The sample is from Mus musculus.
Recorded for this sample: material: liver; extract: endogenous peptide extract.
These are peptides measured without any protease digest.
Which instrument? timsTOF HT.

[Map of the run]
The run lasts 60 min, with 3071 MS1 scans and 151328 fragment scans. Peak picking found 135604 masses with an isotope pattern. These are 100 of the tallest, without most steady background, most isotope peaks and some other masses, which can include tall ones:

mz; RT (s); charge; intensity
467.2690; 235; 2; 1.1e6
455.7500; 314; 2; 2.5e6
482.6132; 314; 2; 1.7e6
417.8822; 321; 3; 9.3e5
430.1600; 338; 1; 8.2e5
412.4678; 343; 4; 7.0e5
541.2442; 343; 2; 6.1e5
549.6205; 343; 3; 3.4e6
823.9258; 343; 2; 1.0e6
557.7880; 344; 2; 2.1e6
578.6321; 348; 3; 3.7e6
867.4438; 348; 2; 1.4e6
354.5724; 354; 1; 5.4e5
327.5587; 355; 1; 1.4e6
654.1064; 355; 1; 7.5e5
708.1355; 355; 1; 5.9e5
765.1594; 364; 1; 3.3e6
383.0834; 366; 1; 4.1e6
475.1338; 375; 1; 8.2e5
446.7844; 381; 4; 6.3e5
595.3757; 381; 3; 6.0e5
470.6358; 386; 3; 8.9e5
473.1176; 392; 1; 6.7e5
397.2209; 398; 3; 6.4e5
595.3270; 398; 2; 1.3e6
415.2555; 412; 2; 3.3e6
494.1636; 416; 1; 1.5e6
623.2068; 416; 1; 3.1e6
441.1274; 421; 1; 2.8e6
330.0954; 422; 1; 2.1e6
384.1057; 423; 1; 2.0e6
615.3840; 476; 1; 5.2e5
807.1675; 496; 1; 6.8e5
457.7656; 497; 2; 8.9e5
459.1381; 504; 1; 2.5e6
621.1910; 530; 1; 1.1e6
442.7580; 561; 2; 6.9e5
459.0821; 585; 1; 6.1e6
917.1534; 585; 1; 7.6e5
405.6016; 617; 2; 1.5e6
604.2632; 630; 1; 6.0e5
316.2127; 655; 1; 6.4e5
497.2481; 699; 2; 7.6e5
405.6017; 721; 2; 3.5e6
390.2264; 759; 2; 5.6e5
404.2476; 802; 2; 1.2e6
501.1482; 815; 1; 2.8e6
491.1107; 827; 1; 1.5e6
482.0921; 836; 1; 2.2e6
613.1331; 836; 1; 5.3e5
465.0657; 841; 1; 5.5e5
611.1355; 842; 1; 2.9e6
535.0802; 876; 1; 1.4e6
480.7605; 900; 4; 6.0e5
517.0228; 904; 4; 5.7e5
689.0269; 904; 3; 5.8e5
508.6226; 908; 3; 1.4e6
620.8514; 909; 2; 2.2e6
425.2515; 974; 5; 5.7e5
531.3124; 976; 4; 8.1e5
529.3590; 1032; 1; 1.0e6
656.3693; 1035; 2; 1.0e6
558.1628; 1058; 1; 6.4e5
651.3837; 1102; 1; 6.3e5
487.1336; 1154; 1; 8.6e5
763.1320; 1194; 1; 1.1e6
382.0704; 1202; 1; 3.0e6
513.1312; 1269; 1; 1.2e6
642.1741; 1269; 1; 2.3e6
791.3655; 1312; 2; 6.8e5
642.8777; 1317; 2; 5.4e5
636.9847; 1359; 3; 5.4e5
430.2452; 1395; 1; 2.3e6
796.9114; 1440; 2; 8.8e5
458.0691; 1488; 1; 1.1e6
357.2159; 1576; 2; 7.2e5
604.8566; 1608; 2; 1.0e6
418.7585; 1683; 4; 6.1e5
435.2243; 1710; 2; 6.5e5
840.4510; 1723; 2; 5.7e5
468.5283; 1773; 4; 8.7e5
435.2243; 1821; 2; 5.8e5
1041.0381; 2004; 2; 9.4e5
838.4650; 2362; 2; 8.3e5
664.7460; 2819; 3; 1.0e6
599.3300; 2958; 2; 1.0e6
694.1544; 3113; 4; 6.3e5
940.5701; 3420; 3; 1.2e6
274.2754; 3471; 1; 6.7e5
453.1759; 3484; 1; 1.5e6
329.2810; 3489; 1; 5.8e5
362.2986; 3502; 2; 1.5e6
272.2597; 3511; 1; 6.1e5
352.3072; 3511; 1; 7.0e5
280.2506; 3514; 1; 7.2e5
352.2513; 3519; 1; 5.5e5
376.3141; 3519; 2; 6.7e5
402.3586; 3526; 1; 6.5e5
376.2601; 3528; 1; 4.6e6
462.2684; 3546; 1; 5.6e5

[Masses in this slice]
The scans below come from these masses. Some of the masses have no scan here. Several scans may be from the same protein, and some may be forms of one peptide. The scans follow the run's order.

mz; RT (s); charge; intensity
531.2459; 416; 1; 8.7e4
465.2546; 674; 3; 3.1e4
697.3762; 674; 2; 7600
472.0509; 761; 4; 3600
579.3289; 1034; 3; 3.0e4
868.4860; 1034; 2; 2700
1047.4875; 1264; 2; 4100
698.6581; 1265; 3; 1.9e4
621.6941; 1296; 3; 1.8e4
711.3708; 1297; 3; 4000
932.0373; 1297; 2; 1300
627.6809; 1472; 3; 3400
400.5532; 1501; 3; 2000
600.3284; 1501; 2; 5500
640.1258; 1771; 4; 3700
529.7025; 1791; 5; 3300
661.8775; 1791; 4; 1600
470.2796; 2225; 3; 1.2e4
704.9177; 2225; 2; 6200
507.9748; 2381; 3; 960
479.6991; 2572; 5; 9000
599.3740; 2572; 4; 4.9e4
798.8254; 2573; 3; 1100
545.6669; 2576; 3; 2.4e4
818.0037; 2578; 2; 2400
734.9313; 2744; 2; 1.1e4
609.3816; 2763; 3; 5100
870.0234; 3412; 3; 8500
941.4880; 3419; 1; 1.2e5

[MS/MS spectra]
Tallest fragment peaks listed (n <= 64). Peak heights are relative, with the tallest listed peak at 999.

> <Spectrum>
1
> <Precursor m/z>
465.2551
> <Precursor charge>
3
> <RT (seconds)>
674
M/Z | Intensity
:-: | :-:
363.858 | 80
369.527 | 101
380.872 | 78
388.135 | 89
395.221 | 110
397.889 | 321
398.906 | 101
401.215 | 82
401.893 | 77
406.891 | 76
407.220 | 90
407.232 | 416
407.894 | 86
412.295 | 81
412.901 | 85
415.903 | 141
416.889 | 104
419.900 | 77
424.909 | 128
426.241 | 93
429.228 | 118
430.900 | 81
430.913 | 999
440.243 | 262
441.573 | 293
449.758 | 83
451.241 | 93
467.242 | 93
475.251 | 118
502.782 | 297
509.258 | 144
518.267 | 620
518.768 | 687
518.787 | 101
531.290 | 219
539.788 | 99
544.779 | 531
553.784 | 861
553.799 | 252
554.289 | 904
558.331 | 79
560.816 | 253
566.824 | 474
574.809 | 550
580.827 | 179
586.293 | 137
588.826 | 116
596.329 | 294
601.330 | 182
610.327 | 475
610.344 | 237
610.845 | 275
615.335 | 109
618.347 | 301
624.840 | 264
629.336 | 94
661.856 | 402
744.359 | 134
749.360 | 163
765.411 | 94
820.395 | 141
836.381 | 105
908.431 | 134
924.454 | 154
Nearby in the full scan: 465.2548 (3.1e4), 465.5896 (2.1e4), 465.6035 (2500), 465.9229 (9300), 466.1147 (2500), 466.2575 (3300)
Interpreted peaks: 765.41 y7 | 518.77 y9²⁺ +RD | 554.29 y10²⁺ +A | 618.35 y11²⁺ +K | 661.86 y12²⁺ +S | 441.57 y12³⁺ | 629.34 b6 | 744.36 b7 +D | 518.27 b9²⁺ +YK | 553.78 b10²⁺ +A | 610.33 b11²⁺ +L | 509.26 b9-H2O²⁺ | 544.78 b10-H2O²⁺ | 601.33 b11-H2O²⁺ | 412.30 int KALV
Ranked matches:
1) ASKARDDYKALVG, very strong
Source protein: Ras GTPase-activating-like protein IQGAP2 (Iqgap2, Q3UQ44)

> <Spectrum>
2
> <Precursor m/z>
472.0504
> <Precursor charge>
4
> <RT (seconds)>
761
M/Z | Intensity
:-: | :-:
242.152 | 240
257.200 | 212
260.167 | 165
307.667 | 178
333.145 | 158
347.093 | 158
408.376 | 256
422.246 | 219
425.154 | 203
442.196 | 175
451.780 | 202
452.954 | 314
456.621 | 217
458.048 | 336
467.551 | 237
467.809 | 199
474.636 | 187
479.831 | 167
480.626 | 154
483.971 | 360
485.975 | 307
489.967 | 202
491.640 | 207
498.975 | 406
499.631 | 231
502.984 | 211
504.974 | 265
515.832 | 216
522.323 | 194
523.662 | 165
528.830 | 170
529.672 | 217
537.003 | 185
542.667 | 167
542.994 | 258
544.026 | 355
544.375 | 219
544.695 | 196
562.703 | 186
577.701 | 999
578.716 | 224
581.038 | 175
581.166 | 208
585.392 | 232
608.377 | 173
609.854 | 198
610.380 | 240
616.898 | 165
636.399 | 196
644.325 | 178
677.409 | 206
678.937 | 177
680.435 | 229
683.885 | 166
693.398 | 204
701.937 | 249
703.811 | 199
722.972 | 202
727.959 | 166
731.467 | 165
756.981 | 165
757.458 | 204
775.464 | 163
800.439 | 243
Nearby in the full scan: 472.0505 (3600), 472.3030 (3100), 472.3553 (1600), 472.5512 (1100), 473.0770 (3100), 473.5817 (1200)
Interpreted peaks: 544.03 y13³⁺ | 577.70 y14³⁺ +T | 800.44 b7 | 504.97 b13³⁺ | 542.67 b14³⁺ +I | 467.55 precursor-H2O⁴⁺
Ranked matches:
1) GPTQRFIKKKSIQIIK, moderate
Source protein: Pregnancy zone protein (Pzp, Q61838), if the peptide is right

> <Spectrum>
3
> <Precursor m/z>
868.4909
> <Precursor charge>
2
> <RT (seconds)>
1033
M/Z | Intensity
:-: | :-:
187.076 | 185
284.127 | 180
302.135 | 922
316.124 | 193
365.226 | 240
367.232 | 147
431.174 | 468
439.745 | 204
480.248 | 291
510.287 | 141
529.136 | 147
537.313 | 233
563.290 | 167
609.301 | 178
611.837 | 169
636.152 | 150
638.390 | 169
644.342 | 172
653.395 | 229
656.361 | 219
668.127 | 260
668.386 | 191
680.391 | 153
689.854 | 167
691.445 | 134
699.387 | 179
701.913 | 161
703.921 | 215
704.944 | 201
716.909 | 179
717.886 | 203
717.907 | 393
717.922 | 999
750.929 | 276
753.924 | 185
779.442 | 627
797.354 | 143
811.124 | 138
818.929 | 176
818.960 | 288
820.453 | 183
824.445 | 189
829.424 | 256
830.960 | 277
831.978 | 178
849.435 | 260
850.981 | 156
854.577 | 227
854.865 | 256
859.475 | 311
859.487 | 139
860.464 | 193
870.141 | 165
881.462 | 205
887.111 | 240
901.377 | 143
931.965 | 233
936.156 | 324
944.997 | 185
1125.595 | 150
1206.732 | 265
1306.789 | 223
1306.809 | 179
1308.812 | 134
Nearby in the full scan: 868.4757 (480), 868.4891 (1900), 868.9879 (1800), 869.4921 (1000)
Interpreted peaks: 302.14 y3 +PEG | 431.17 y4 +E | 829.42 y8 | 818.96 y15²⁺ | 365.23 b3 +VHK | 480.25 b4 +D | 779.44 b7 +TVV | 1206.73 b11 | 653.40 b12²⁺ +V | 717.92 b13²⁺ +E | 830.96 b15²⁺ +PE | 284.13 y3-H2O | 563.29 b5-H2O | 859.48 precursor-H2O²⁺
Ranked matches:
1) VHKDTVVKSVIVEPEG, very strong
Source protein: Pregnancy zone protein (Pzp, Q61838)

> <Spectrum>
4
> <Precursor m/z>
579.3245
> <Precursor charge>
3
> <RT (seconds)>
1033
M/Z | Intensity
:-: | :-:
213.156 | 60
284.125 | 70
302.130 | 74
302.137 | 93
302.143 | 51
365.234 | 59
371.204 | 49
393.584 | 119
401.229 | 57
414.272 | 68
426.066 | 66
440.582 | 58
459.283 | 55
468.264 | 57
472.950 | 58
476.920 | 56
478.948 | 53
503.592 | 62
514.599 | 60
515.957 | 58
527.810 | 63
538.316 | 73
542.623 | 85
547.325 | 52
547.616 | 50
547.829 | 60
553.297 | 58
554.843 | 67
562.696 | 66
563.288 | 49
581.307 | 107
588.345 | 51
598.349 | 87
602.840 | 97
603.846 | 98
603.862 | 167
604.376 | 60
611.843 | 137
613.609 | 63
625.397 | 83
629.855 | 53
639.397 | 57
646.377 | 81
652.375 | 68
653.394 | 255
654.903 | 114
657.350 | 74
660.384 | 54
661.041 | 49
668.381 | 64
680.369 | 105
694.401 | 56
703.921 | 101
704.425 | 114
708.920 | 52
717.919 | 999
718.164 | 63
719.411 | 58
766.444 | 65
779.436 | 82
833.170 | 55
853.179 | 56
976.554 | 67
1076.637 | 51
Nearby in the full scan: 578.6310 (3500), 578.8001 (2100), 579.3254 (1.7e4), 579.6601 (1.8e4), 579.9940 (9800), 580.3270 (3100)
Same neutral mass as scan 3, at another charge and at about the same time. Shared peaks include that scan's b3, b7, b12²⁺, b13²⁺ and y3.
Interpreted peaks: 302.14 y3 +PEG | 365.23 b3 +VHK | 581.31 b5 +DT | 680.37 b6 +V | 779.44 b7 +V | 547.33 b10²⁺ +KSV | 603.86 b11²⁺ +I | 653.39 b12²⁺ +V | 717.92 b13²⁺ +E | 766.44 b14²⁺ +P | 284.13 y3-H2O | 563.29 b5-H2O | 976.55 b9-H2O | 538.32 b10-H2O²⁺ | 708.92 b13-H2O²⁺ | 652.38 a6 | 414.27 int VVKS | 547.83 b10²⁺+i
Ranked matches:
1) VHKDTVVKSVIVEPEG, very strong
Source protein: Pregnancy zone protein (Pzp, Q61838)

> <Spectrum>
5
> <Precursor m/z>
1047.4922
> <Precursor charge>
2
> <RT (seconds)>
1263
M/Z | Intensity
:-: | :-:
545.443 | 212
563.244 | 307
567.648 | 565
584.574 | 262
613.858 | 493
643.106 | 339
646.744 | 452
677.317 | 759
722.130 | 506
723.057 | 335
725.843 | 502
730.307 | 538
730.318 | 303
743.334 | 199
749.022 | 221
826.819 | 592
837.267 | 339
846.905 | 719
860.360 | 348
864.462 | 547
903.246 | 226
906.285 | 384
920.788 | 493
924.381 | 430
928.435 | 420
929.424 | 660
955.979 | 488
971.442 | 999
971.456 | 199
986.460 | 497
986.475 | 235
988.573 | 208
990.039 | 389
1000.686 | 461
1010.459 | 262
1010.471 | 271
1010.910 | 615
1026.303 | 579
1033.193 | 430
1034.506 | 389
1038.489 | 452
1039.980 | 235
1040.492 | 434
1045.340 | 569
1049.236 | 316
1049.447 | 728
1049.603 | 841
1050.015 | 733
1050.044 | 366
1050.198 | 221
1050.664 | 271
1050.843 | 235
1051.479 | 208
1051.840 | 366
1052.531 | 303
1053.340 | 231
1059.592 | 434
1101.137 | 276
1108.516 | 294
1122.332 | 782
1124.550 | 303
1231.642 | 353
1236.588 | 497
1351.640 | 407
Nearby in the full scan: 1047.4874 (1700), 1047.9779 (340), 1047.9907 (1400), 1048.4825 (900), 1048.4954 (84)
Interpreted peaks: 743.33 y6 | 986.46 y8 +KD | 971.44 b9 | 1108.52 b10 +H | 1236.59 b11 +K | 1351.64 b12 +D | 725.84 b13²⁺ +V | 846.91 b15²⁺ +QN | 928.44 b16²⁺ +Y | 1038.49 precursor-H2O²⁺
Ranked matches:
1) (ac)-AASRDADEIHKDVQNYYG, strong
Source protein: Arsenite methyltransferase (As3mt, Q91WU5)

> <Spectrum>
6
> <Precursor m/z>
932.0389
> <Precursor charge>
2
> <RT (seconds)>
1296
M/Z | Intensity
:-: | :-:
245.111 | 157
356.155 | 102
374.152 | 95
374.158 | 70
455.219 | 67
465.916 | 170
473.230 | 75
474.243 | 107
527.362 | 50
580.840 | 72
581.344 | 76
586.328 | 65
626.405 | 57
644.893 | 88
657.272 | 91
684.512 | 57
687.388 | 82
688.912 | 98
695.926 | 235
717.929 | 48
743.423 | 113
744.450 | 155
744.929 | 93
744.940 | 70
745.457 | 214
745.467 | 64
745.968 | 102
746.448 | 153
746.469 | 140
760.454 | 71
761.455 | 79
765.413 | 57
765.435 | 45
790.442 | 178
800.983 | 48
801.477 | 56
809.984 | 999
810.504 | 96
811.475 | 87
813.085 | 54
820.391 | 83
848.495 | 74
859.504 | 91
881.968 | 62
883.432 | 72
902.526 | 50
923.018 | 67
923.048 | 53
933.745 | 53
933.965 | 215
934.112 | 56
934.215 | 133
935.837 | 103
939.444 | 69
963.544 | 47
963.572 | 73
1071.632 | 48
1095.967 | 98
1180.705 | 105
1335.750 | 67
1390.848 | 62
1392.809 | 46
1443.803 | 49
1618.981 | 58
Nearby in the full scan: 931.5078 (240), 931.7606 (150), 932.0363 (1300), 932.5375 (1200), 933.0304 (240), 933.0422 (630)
Interpreted peaks: 245.11 y2 +PE | 374.16 y3 +E | 473.23 y4 +V | 790.44 y14²⁺ | 765.44 b7 | 963.57 b9 +VV | 1390.85 b13 | 695.93 b13²⁺ | 745.46 b14²⁺ +V | 1618.98 b15 +E | 809.98 b15²⁺ | 455.22 y4-H2O | 580.84 b11-H2O²⁺ | 581.34 b11-NH3²⁺ | 800.98 b15-H2O²⁺ | 801.48 b15-NH3²⁺ | 923.02 precursor-H2O²⁺
Ranked matches:
1) ALVHKDTVVKSVIVEPE, strong
Source protein: Pregnancy zone protein (Pzp, Q61838)

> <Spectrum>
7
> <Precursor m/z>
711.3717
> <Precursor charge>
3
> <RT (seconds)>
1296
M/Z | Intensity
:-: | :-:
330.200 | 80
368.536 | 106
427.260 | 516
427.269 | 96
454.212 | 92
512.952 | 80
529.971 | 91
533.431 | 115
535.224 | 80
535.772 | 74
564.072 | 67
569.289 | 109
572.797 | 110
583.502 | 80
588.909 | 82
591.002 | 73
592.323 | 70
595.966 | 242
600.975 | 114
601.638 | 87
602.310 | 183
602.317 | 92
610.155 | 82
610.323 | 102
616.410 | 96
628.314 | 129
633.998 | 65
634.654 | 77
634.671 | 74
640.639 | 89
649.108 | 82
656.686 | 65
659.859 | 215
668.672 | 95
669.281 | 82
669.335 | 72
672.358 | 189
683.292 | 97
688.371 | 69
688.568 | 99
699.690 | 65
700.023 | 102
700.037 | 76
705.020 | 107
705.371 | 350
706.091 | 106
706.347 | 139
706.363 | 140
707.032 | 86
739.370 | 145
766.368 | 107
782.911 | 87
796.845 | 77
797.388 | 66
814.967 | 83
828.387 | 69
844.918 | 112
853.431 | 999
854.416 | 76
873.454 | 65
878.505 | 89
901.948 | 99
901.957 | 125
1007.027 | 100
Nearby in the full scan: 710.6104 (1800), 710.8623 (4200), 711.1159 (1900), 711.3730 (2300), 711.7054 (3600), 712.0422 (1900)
Interpreted peaks: 330.20 y3 +PLT | 427.26 y4 +P | 454.21 b8²⁺ | 610.32 b11²⁺ +KAL | 659.86 b12²⁺ +V | 688.37 b13²⁺ +G | 853.43 b16²⁺ +SEN | 901.96 b17²⁺ +P | 1007.03 b19²⁺ +PL | 739.37 y7-H2O | 844.92 b16-NH3²⁺ | 705.37 precursor-H2O³⁺
Ranked matches:
1) ASKARDDYKALVGSENPPLT, strong
Source protein: Ras GTPase-activating-like protein IQGAP2 (Iqgap2, Q3UQ44)

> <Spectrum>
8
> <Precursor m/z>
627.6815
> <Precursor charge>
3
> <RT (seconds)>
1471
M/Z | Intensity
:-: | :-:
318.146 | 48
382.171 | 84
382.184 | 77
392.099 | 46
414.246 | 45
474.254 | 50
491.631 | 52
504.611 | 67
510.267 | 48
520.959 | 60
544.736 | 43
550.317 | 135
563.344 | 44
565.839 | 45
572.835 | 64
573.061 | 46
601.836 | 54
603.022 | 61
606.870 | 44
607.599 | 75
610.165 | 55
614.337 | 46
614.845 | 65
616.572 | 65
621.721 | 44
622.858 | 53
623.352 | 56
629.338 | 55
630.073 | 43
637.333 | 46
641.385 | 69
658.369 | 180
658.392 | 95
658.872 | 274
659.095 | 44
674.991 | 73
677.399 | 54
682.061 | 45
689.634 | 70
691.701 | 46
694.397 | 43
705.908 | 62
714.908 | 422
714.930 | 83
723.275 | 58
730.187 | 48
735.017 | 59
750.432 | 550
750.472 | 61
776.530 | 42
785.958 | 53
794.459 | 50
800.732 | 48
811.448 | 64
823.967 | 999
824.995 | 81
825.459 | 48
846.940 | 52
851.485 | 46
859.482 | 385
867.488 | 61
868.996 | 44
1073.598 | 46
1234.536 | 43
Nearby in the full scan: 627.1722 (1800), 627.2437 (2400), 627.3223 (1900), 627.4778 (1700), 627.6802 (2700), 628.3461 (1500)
Interpreted peaks: 622.86 y11²⁺ | 658.37 y12²⁺ +A | 714.91 y13²⁺ +L | 750.43 y14²⁺ +A | 823.97 y15²⁺ +F | 859.48 y16²⁺ +A | 382.17 b3 +YAF | 637.33 b6 +ALA | 867.49 b16²⁺ | 614.34 y11-NH3²⁺ | 705.91 y13-H2O²⁺ | 658.87 y12²⁺+i
Ranked matches:
1) YAFALAGNKAKRSELLE, strong
Source protein: Pregnancy zone protein (Pzp, Q61838)

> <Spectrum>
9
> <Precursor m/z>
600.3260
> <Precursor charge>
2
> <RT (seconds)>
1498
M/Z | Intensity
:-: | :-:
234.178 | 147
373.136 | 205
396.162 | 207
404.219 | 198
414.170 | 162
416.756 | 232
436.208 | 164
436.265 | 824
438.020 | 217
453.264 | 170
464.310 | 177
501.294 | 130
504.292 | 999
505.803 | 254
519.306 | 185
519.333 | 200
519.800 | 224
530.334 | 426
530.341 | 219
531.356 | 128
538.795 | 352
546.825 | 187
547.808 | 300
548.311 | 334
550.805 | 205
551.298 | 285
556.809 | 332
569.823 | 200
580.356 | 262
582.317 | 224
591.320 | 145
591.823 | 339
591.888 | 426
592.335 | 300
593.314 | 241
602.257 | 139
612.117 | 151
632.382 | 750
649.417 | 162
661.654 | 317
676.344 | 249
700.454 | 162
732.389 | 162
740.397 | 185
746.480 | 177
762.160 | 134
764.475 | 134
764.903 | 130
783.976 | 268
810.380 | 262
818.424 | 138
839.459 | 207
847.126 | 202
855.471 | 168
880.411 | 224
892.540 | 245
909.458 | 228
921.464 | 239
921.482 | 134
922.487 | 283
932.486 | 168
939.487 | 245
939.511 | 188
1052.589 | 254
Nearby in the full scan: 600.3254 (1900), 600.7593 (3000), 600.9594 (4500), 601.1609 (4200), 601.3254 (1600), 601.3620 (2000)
Interpreted peaks: 436.21 y4 | 939.49 y8 | 1052.59 y9 +L | 530.34 b4 | 892.54 b7 +FSK | 504.29 b8²⁺ +D | 547.81 b9²⁺ +S | 921.48 y8-H2O | 922.49 y8-NH3 | 538.80 b9-H2O²⁺ | 591.32 precursor-H2O²⁺ | 591.82 precursor-NH3²⁺ | 519.31 int RFSK | 548.31 b9²⁺+i
Ranked matches:
1) FLLRFSKDSS, strong
Source protein: Cytosol aminopeptidase (Lap3, Q9CPY7)

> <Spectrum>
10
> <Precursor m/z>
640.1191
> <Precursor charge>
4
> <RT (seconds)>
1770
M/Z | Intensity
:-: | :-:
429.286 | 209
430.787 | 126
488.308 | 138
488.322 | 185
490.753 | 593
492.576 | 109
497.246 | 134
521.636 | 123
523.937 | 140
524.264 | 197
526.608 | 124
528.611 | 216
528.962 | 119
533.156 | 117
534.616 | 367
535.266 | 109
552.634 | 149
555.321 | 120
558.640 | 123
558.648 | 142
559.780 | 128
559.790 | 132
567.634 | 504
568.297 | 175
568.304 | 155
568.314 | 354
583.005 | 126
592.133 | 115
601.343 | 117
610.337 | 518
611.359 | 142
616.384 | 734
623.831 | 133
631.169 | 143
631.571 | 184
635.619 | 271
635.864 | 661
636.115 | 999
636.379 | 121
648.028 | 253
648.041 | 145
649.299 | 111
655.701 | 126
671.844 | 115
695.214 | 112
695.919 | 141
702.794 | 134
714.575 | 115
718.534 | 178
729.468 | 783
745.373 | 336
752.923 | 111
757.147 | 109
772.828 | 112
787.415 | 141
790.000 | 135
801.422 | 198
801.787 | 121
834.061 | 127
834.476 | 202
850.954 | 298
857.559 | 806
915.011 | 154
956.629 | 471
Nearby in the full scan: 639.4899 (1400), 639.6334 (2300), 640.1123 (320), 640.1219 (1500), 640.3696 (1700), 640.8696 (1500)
Interpreted peaks: 488.32 y4 | 616.38 y5 +Q | 729.47 y6 +I | 857.56 y7 +K | 429.29 y7²⁺ | 956.63 y8 +V | 490.75 b7²⁺ | 801.42 b12²⁺ | 534.62 b12³⁺ | 850.95 b13²⁺ +V | 567.63 b13³⁺ | 915.01 b14²⁺ +K | 610.34 b14³⁺ | 648.03 b15³⁺ +I | 671.84 b10-NH3²⁺ | 635.62 precursor-H2O⁴⁺ | 635.86 precursor-NH3⁴⁺ | 636.12 precursor-NH3⁴⁺+i
Ranked matches:
1) RLRYFEDHKNEIVKIQSLLR, strong
Source protein: Ras GTPase-activating-like protein IQGAP2 (Iqgap2, Q3UQ44)

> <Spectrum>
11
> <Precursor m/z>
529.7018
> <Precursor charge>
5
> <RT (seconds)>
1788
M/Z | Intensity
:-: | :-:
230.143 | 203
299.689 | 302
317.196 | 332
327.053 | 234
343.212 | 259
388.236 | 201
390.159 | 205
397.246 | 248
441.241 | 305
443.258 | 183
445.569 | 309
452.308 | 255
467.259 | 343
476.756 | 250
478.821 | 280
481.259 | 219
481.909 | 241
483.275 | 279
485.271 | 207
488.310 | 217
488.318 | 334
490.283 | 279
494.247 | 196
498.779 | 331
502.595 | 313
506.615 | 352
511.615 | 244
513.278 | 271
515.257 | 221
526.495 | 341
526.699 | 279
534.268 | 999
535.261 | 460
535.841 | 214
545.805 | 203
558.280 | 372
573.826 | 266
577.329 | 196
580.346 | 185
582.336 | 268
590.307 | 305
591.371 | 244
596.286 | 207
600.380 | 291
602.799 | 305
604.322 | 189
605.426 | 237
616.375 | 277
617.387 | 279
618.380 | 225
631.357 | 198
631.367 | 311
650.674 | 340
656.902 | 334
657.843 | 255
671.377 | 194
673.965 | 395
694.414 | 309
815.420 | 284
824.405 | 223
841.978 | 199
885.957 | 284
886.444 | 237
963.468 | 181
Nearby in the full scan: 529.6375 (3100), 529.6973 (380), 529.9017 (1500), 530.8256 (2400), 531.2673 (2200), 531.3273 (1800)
Compared with scan 10, this peptide measures about 87.03 Da heavier. Shared peaks include that scan's y4 and y5. Moved by the same mass, divided by the ion's charge: scan 10's b7²⁺ to 534.27 (b8²⁺ here).
Interpreted peaks: 488.32 y4 | 616.38 y5 +Q | 478.82 y8²⁺ +VKI | 656.90 y11²⁺ +NEI | 476.76 b7²⁺ | 534.27 b8²⁺ +D | 602.80 b9²⁺ +H | 299.69 y5-H2O²⁺ | 591.37 y10-NH3²⁺ | 657.84 b10-H2O²⁺ | 885.96 b14-NH3²⁺ | 485.27 int KNEI | 596.29 int RYFE
Ranked matches:
1) SRLRYFEDHKNEIVKIQSLLR, strong
Source protein: Ras GTPase-activating-like protein IQGAP2 (Iqgap2, Q3UQ44)

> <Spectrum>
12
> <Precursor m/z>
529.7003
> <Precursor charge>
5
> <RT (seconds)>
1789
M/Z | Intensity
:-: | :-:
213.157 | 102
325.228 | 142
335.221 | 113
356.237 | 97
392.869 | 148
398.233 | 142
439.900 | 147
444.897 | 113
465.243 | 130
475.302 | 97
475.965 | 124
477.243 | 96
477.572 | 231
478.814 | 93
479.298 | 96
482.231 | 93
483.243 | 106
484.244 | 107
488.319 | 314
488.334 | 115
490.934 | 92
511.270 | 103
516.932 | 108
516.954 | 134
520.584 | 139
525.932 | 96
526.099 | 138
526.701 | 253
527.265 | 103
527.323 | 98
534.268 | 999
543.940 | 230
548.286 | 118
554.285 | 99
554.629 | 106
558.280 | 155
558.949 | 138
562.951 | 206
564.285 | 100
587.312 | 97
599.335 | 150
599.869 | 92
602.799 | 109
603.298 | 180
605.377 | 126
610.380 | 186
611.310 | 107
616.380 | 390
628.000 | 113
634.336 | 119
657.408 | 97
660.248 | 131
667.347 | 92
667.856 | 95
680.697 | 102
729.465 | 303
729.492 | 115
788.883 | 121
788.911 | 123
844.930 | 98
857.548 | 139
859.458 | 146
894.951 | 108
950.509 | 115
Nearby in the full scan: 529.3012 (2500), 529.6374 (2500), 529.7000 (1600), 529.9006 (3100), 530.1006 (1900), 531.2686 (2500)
The same precursor as scan 11 and at about the same time. Shared peaks include that scan's b8²⁺, b9²⁺, y4, y5 and y8²⁺.
Interpreted peaks: 488.32 y4 | 616.38 y5 +Q | 729.47 y6 +I | 857.55 y7 +K | 478.81 y8²⁺ +V | 599.87 y10²⁺ +EI | 534.27 b8²⁺ | 602.80 b9²⁺ +H | 444.90 b10³⁺ +K | 525.93 b12³⁺ +NE | 844.93 b13²⁺ +I | 526.10 precursor-H2O⁵⁺
Ranked matches:
1) SRLRYFEDHKNEIVKIQSLLR, very strong
Source protein: Ras GTPase-activating-like protein IQGAP2 (Iqgap2, Q3UQ44)

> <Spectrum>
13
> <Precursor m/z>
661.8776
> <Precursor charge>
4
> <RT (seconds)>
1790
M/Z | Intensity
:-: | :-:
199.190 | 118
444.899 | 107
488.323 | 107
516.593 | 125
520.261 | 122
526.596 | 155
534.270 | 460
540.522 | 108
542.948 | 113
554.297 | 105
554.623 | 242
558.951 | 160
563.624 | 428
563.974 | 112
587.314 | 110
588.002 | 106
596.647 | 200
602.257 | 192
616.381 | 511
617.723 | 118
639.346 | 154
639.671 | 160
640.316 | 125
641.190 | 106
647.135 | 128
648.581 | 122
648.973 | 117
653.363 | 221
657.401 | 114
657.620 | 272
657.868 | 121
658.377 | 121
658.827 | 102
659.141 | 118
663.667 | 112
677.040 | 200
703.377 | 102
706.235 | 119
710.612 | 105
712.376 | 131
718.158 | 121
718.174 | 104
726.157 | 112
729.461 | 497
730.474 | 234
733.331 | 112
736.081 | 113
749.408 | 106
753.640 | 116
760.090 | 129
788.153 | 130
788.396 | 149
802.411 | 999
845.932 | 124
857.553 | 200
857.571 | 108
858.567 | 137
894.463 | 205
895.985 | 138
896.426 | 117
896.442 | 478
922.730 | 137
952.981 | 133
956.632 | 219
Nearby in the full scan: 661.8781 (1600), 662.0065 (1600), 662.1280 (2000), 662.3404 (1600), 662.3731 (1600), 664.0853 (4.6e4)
Same neutral mass as scan 11, at another charge and at about the same time. Recurring here: that scan's b8²⁺, y4 and y5.
Interpreted peaks: 488.32 y4 | 616.38 y5 +Q | 729.46 y6 +I | 857.55 y7 +K | 956.63 y8 +V | 534.27 b8²⁺ | 444.90 b10³⁺ +HK | 788.40 b12²⁺ +NE | 563.62 b13³⁺ +I | 894.46 b14²⁺ +V | 596.65 b14³⁺ | 639.35 b15³⁺ +K | 677.04 b16³⁺ +I | 658.38 b5-H2O | 657.62 precursor-NH3⁴⁺ | 657.87 precursor-NH3⁴⁺+i
Ranked matches:
1) SRLRYFEDHKNEIVKIQSLLR, strong
Source protein: Ras GTPase-activating-like protein IQGAP2 (Iqgap2, Q3UQ44)

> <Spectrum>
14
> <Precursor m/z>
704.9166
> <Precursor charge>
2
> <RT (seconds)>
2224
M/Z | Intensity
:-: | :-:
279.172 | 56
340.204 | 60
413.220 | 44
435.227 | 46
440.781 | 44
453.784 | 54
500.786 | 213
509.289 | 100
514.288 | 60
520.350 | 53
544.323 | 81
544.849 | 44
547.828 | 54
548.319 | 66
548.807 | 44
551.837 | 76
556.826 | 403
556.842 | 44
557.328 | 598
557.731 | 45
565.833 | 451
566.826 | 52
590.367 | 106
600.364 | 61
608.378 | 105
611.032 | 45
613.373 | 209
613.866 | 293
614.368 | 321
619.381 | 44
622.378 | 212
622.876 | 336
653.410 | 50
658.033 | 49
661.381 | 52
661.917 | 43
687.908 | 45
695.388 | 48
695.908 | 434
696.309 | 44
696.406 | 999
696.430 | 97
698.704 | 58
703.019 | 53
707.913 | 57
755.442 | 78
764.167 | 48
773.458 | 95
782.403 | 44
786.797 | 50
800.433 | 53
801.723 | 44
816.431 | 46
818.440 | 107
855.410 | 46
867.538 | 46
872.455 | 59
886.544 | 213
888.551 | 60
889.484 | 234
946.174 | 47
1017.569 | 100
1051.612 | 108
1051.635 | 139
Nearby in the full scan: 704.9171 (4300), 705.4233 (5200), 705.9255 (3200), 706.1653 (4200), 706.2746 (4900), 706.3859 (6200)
Interpreted peaks: 279.17 y2 +IF | 520.35 y4 +KL | 867.54 y7 +YLA | 1051.61 y9 +PS | 590.37 y10²⁺ +K | 818.44 b7 | 889.48 b8 +A | 1017.57 b9 +K | 509.29 b9²⁺ | 565.83 b10²⁺ +L | 622.38 b11²⁺ +I | 340.20 b3-H2O | 800.43 b7-H2O | 872.46 b8-NH3 | 500.79 b9-NH3²⁺ | 556.83 b10-H2O²⁺ | 557.33 b10-NH3²⁺ | 613.37 b11-H2O²⁺ | 613.87 b11-NH3²⁺ | 695.91 precursor-H2O²⁺ | 696.41 precursor-NH3²⁺ | 435.23 int SYLA | 614.37 b11-NH3²⁺+i
Ranked matches:
1) QTKPSYLAKLIF, very strong
Source protein: Ras GTPase-activating-like protein IQGAP2 (Iqgap2, Q3UQ44)

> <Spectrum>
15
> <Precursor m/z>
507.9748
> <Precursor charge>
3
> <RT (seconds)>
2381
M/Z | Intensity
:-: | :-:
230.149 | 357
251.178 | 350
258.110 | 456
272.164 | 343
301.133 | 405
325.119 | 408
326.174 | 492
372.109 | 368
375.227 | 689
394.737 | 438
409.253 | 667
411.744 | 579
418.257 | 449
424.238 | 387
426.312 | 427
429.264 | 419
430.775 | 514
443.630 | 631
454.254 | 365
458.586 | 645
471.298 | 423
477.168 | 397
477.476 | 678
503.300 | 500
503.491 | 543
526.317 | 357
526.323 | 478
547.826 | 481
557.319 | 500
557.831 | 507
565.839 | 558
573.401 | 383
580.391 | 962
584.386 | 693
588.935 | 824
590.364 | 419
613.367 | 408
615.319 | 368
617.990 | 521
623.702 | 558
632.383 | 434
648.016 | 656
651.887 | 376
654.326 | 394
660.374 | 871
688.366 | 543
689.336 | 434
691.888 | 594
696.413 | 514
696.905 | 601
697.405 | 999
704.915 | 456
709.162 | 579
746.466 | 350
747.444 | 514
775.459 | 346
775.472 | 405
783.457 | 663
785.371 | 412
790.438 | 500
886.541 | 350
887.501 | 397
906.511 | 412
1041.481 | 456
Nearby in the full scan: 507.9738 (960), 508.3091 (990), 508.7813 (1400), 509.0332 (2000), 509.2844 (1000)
Interpreted peaks: 526.32 y9²⁺ | 590.36 y10²⁺ +K | 704.92 y12²⁺ +QT | 471.30 b4 | 565.84 b10²⁺ | 632.38 y11-NH3²⁺ | 696.41 y12-NH3²⁺ | 326.17 b3-NH3 | 557.32 b10-NH3²⁺ | 613.37 b11-H2O²⁺
Ranked matches:
1) LQTKPSYLAKLIF, weak
2) LTQKLGPWRRPVA, very weak
The evidence is split between these peptides.
Source protein: Ras GTPase-activating-like protein IQGAP2 (Iqgap2, Q3UQ44), if the peptide is right

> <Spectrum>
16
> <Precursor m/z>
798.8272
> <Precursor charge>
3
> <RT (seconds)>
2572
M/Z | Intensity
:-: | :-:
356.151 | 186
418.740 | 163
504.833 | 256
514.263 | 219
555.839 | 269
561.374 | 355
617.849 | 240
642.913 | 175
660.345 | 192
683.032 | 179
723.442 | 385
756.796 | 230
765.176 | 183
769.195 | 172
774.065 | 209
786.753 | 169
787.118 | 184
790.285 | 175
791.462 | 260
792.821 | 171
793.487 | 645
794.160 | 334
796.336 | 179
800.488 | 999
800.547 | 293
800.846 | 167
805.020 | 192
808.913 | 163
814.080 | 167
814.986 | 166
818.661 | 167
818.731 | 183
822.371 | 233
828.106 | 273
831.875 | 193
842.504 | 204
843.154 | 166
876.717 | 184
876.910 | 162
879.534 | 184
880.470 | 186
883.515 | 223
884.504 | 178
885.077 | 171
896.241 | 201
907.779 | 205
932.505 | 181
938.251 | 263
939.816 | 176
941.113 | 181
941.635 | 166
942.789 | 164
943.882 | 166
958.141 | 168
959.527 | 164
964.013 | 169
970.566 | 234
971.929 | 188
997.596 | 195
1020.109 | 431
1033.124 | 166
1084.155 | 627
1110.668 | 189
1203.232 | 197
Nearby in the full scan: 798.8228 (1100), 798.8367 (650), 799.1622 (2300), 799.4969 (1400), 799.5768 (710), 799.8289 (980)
Interpreted peaks: 514.26 y4 | 884.50 y7 +NKK | 997.60 y8 +L | 1110.67 y9 +L | 555.84 y9²⁺ | 970.57 y16²⁺ | 1020.11 y17²⁺ +V | 1084.16 y18²⁺ +K | 504.83 b9²⁺ | 561.37 b10²⁺ +I | 642.91 b11²⁺ +Y | 941.11 b16²⁺ | 792.82 precursor-H2O³⁺
Ranked matches:
1) KVKVNVNLLIYLLNKKFYGK, strong
Source protein: Ras GTPase-activating-like protein IQGAP2 (Iqgap2, Q3UQ44)

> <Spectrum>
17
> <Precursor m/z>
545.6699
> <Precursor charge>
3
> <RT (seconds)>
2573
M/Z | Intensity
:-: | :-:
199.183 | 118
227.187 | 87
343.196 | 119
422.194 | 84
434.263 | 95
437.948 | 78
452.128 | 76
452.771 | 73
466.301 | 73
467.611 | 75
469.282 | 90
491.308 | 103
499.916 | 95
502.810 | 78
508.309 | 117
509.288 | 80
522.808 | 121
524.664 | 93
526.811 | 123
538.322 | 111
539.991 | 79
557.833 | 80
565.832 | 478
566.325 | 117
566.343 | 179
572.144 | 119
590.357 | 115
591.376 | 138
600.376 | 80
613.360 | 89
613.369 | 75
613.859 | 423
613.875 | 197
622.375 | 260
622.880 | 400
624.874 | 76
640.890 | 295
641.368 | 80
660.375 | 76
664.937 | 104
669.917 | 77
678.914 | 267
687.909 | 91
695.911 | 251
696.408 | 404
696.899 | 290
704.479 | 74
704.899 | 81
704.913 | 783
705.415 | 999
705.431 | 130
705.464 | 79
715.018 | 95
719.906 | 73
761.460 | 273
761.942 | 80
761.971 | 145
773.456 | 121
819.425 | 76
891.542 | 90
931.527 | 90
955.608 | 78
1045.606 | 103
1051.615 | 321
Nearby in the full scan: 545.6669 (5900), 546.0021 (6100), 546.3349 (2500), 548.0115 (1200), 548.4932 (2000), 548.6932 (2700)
Against scan 14, this peptide measures about 226.17 Da heavier. The peaks in common include that scan's y9 and y10²⁺. Shifted by that mass, divided by the ion's charge: that scan's b9²⁺ to 622.38 (b11²⁺ here), b10²⁺ to 678.91 (b12²⁺ here).
Interpreted peaks: 591.38 y5 | 704.48 y6 +L | 434.26 y7²⁺ +Y | 1051.62 y9 +PS | 590.36 y10²⁺ +K | 640.89 y11²⁺ +T | 704.91 y12²⁺ +Q | 761.46 y13²⁺ +L | 931.53 b8 | 522.81 b9²⁺ +L | 622.38 b11²⁺ +AK | 678.91 b12²⁺ +L | 469.28 y8-NH3²⁺ | 695.91 y12-H2O²⁺ | 696.41 y12-NH3²⁺ | 613.37 b11-H2O²⁺ | 613.86 b11-NH3²⁺ | 669.92 b12-H2O²⁺ | 199.18 a2 | 539.99 precursor-NH3³⁺ | 343.20 int LQT | 660.38 int PSYLAK | 705.42 y12²⁺+i
Ranked matches:
1) LLQTKPSYLAKLIF, very strong
Source protein: Ras GTPase-activating-like protein IQGAP2 (Iqgap2, Q3UQ44)

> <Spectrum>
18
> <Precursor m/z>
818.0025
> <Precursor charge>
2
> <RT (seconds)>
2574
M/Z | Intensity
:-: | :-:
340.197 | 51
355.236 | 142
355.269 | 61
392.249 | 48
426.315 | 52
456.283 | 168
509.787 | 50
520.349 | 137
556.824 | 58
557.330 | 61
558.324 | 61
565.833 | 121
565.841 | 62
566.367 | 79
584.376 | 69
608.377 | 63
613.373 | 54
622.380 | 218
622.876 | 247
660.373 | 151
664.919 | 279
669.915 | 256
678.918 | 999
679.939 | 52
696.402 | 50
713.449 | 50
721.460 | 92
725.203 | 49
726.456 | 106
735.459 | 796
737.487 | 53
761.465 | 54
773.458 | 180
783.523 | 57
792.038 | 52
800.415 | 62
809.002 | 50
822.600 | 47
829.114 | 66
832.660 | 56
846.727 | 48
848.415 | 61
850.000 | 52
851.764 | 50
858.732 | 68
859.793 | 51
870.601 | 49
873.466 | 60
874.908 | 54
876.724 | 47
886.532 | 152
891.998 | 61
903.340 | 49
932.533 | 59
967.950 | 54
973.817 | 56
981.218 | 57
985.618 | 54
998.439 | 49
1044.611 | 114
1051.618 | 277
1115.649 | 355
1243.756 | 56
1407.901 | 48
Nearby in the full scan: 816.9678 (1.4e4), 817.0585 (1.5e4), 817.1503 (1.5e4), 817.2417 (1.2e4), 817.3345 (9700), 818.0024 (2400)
The same neutral mass as scan 17, at another charge and at about the same time. Recurring here: that scan's b11²⁺, b12²⁺, y9 and y13²⁺.
Interpreted peaks: 392.25 y3 +LIF | 520.35 y4 +K | 1051.62 y9 | 761.47 y13²⁺ | 355.24 b3 +LLQ | 456.28 b4 +T | 584.38 b5 +K | 1044.61 b9 | 1115.65 b10 +A | 558.32 b10²⁺ | 1243.76 b11 +K | 622.38 b11²⁺ | 678.92 b12²⁺ +L | 735.46 b13²⁺ +I | 696.40 y12-NH3²⁺ | 566.37 b5-H2O | 613.37 b11-H2O²⁺ | 669.92 b12-H2O²⁺ | 726.46 b13-H2O²⁺ | 809.00 precursor-H2O²⁺ | 355.27 int KLI | 660.37 int PSYLAK | 622.88 b11²⁺+i
Ranked matches:
1) LLQTKPSYLAKLIF, very strong
Source protein: Ras GTPase-activating-like protein IQGAP2 (Iqgap2, Q3UQ44)

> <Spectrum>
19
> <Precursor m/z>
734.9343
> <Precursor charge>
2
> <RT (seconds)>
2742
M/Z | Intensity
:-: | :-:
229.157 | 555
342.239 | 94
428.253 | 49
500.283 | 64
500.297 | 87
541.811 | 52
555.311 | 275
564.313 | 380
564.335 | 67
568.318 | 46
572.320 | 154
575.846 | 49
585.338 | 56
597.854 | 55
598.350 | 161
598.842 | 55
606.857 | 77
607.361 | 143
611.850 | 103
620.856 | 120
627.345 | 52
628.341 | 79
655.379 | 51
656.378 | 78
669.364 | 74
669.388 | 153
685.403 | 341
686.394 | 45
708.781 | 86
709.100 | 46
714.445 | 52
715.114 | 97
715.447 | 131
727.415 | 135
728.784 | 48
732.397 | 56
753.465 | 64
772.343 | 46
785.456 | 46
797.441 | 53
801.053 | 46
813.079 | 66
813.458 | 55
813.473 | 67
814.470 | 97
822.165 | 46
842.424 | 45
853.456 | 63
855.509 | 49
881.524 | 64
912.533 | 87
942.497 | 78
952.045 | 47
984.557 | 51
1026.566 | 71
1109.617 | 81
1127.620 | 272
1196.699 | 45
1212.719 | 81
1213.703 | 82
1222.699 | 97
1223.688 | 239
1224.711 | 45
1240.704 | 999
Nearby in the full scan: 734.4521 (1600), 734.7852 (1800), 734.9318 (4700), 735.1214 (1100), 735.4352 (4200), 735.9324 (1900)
Interpreted peaks: 229.16 y2 +PL | 342.24 y3 +L | 572.32 b6 | 685.40 b7 +L | 813.46 b8 +Q | 912.53 b9 +V | 1026.57 b10 +N | 1127.62 b11 +T | 564.31 b11²⁺ | 1240.70 b12 +L | 620.86 b12²⁺ | 669.39 b13²⁺ +P | 1109.62 b11-H2O | 555.31 b11-H2O²⁺ | 1222.70 b12-H2O | 1223.69 b12-NH3 | 611.85 b12-H2O²⁺ | 428.25 int VNTL | 656.38 int PFALQV
Ranked matches:
1) GKAPFALQVNTLPL, very strong
Source protein: Pregnancy zone protein (Pzp, Q61838)

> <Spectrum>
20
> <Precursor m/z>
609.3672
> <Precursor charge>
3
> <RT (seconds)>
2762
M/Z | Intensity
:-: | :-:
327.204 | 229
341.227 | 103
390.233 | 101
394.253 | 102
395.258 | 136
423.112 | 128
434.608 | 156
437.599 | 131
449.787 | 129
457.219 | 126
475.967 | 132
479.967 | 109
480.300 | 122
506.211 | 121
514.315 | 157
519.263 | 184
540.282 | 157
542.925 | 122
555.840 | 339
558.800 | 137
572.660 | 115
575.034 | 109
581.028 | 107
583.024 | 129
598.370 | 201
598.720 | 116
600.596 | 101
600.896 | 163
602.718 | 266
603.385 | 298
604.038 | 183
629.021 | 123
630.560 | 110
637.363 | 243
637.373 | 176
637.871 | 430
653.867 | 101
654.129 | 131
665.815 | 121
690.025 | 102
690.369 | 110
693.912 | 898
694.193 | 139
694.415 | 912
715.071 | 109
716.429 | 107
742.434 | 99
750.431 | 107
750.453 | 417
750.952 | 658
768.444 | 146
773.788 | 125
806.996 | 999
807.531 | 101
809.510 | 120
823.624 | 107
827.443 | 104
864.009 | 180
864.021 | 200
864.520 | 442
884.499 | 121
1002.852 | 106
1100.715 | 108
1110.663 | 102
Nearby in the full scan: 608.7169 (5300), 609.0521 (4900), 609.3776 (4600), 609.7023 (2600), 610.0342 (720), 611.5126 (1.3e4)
Compared with scan 16, this peptide measures about 568.38 Da lighter. Shared peaks include scan 16's y7, y9 and y9²⁺.
Interpreted peaks: 884.50 y7 | 1110.66 y9 +LL | 555.84 y9²⁺ | 637.37 y10²⁺ +Y | 693.91 y11²⁺ +I | 750.45 y12²⁺ +L | 807.00 y13²⁺ +L | 864.02 y14²⁺ +N | 327.20 b3 +VNL | 716.43 b6 +LIY | 694.42 y11²⁺+i | 750.95 y12²⁺+i
Ranked matches:
1) VNLLIYLLNKKFYGK, very strong
Source protein: Ras GTPase-activating-like protein IQGAP2 (Iqgap2, Q3UQ44)

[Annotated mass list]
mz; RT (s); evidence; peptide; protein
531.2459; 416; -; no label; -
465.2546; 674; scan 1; ASKARDDYKALVG; Iqgap2
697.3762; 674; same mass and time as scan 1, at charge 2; ASKARDDYKALVG; Iqgap2
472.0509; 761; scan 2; GPTQRFIKKKSIQIIK (uncertain); Pzp, if the peptide is right
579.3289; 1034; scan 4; VHKDTVVKSVIVEPEG; Pzp
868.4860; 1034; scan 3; VHKDTVVKSVIVEPEG; Pzp
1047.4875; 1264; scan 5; (ac)-AASRDADEIHKDVQNYYG; As3mt
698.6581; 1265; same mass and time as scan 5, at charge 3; (ac)-AASRDADEIHKDVQNYYG; As3mt
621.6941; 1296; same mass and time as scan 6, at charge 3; ALVHKDTVVKSVIVEPE; Pzp
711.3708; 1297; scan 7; ASKARDDYKALVGSENPPLT; Iqgap2
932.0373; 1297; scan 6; ALVHKDTVVKSVIVEPE; Pzp
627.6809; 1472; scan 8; YAFALAGNKAKRSELLE; Pzp
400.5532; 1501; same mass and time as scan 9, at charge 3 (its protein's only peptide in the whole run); FLLRFSKDSS; Lap3 (rests on one peptide)
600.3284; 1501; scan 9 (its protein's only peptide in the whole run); FLLRFSKDSS; Lap3 (rests on one peptide)
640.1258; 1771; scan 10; RLRYFEDHKNEIVKIQSLLR; Iqgap2
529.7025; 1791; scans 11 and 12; SRLRYFEDHKNEIVKIQSLLR; Iqgap2
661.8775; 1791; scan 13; SRLRYFEDHKNEIVKIQSLLR; Iqgap2
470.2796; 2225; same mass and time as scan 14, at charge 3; QTKPSYLAKLIF; Iqgap2
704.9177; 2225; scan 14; QTKPSYLAKLIF; Iqgap2
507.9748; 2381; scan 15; LQTKPSYLAKLIF (uncertain); Iqgap2, if the peptide is right
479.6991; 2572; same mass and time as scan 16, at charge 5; KVKVNVNLLIYLLNKKFYGK; Iqgap2
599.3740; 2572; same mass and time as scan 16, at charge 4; KVKVNVNLLIYLLNKKFYGK; Iqgap2
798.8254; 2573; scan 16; KVKVNVNLLIYLLNKKFYGK; Iqgap2
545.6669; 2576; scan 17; LLQTKPSYLAKLIF; Iqgap2
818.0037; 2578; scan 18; LLQTKPSYLAKLIF; Iqgap2
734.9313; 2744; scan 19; GKAPFALQVNTLPL; Pzp
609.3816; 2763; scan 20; VNLLIYLLNKKFYGK; Iqgap2
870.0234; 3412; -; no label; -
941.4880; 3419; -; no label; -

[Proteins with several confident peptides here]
- Scans 1, 7, 10, 11, 12, 13, 14, 16, 17, 18 and 20: 8 peptides of Ras GTPase-activating-like protein IQGAP2 (Iqgap2, Q3UQ44). These scans cover residues 742-782, 891-904 and 1556-1575 of its 1575 residues. Scan 15 may belong here too.
- Scans 3, 4, 6, 8 and 19: 4 peptides of Pregnancy zone protein (Pzp, Q61838). These scans cover residues 904-921, 1164-1180 and 1356-1369 of its 1495 residues. Scan 2 may belong here too.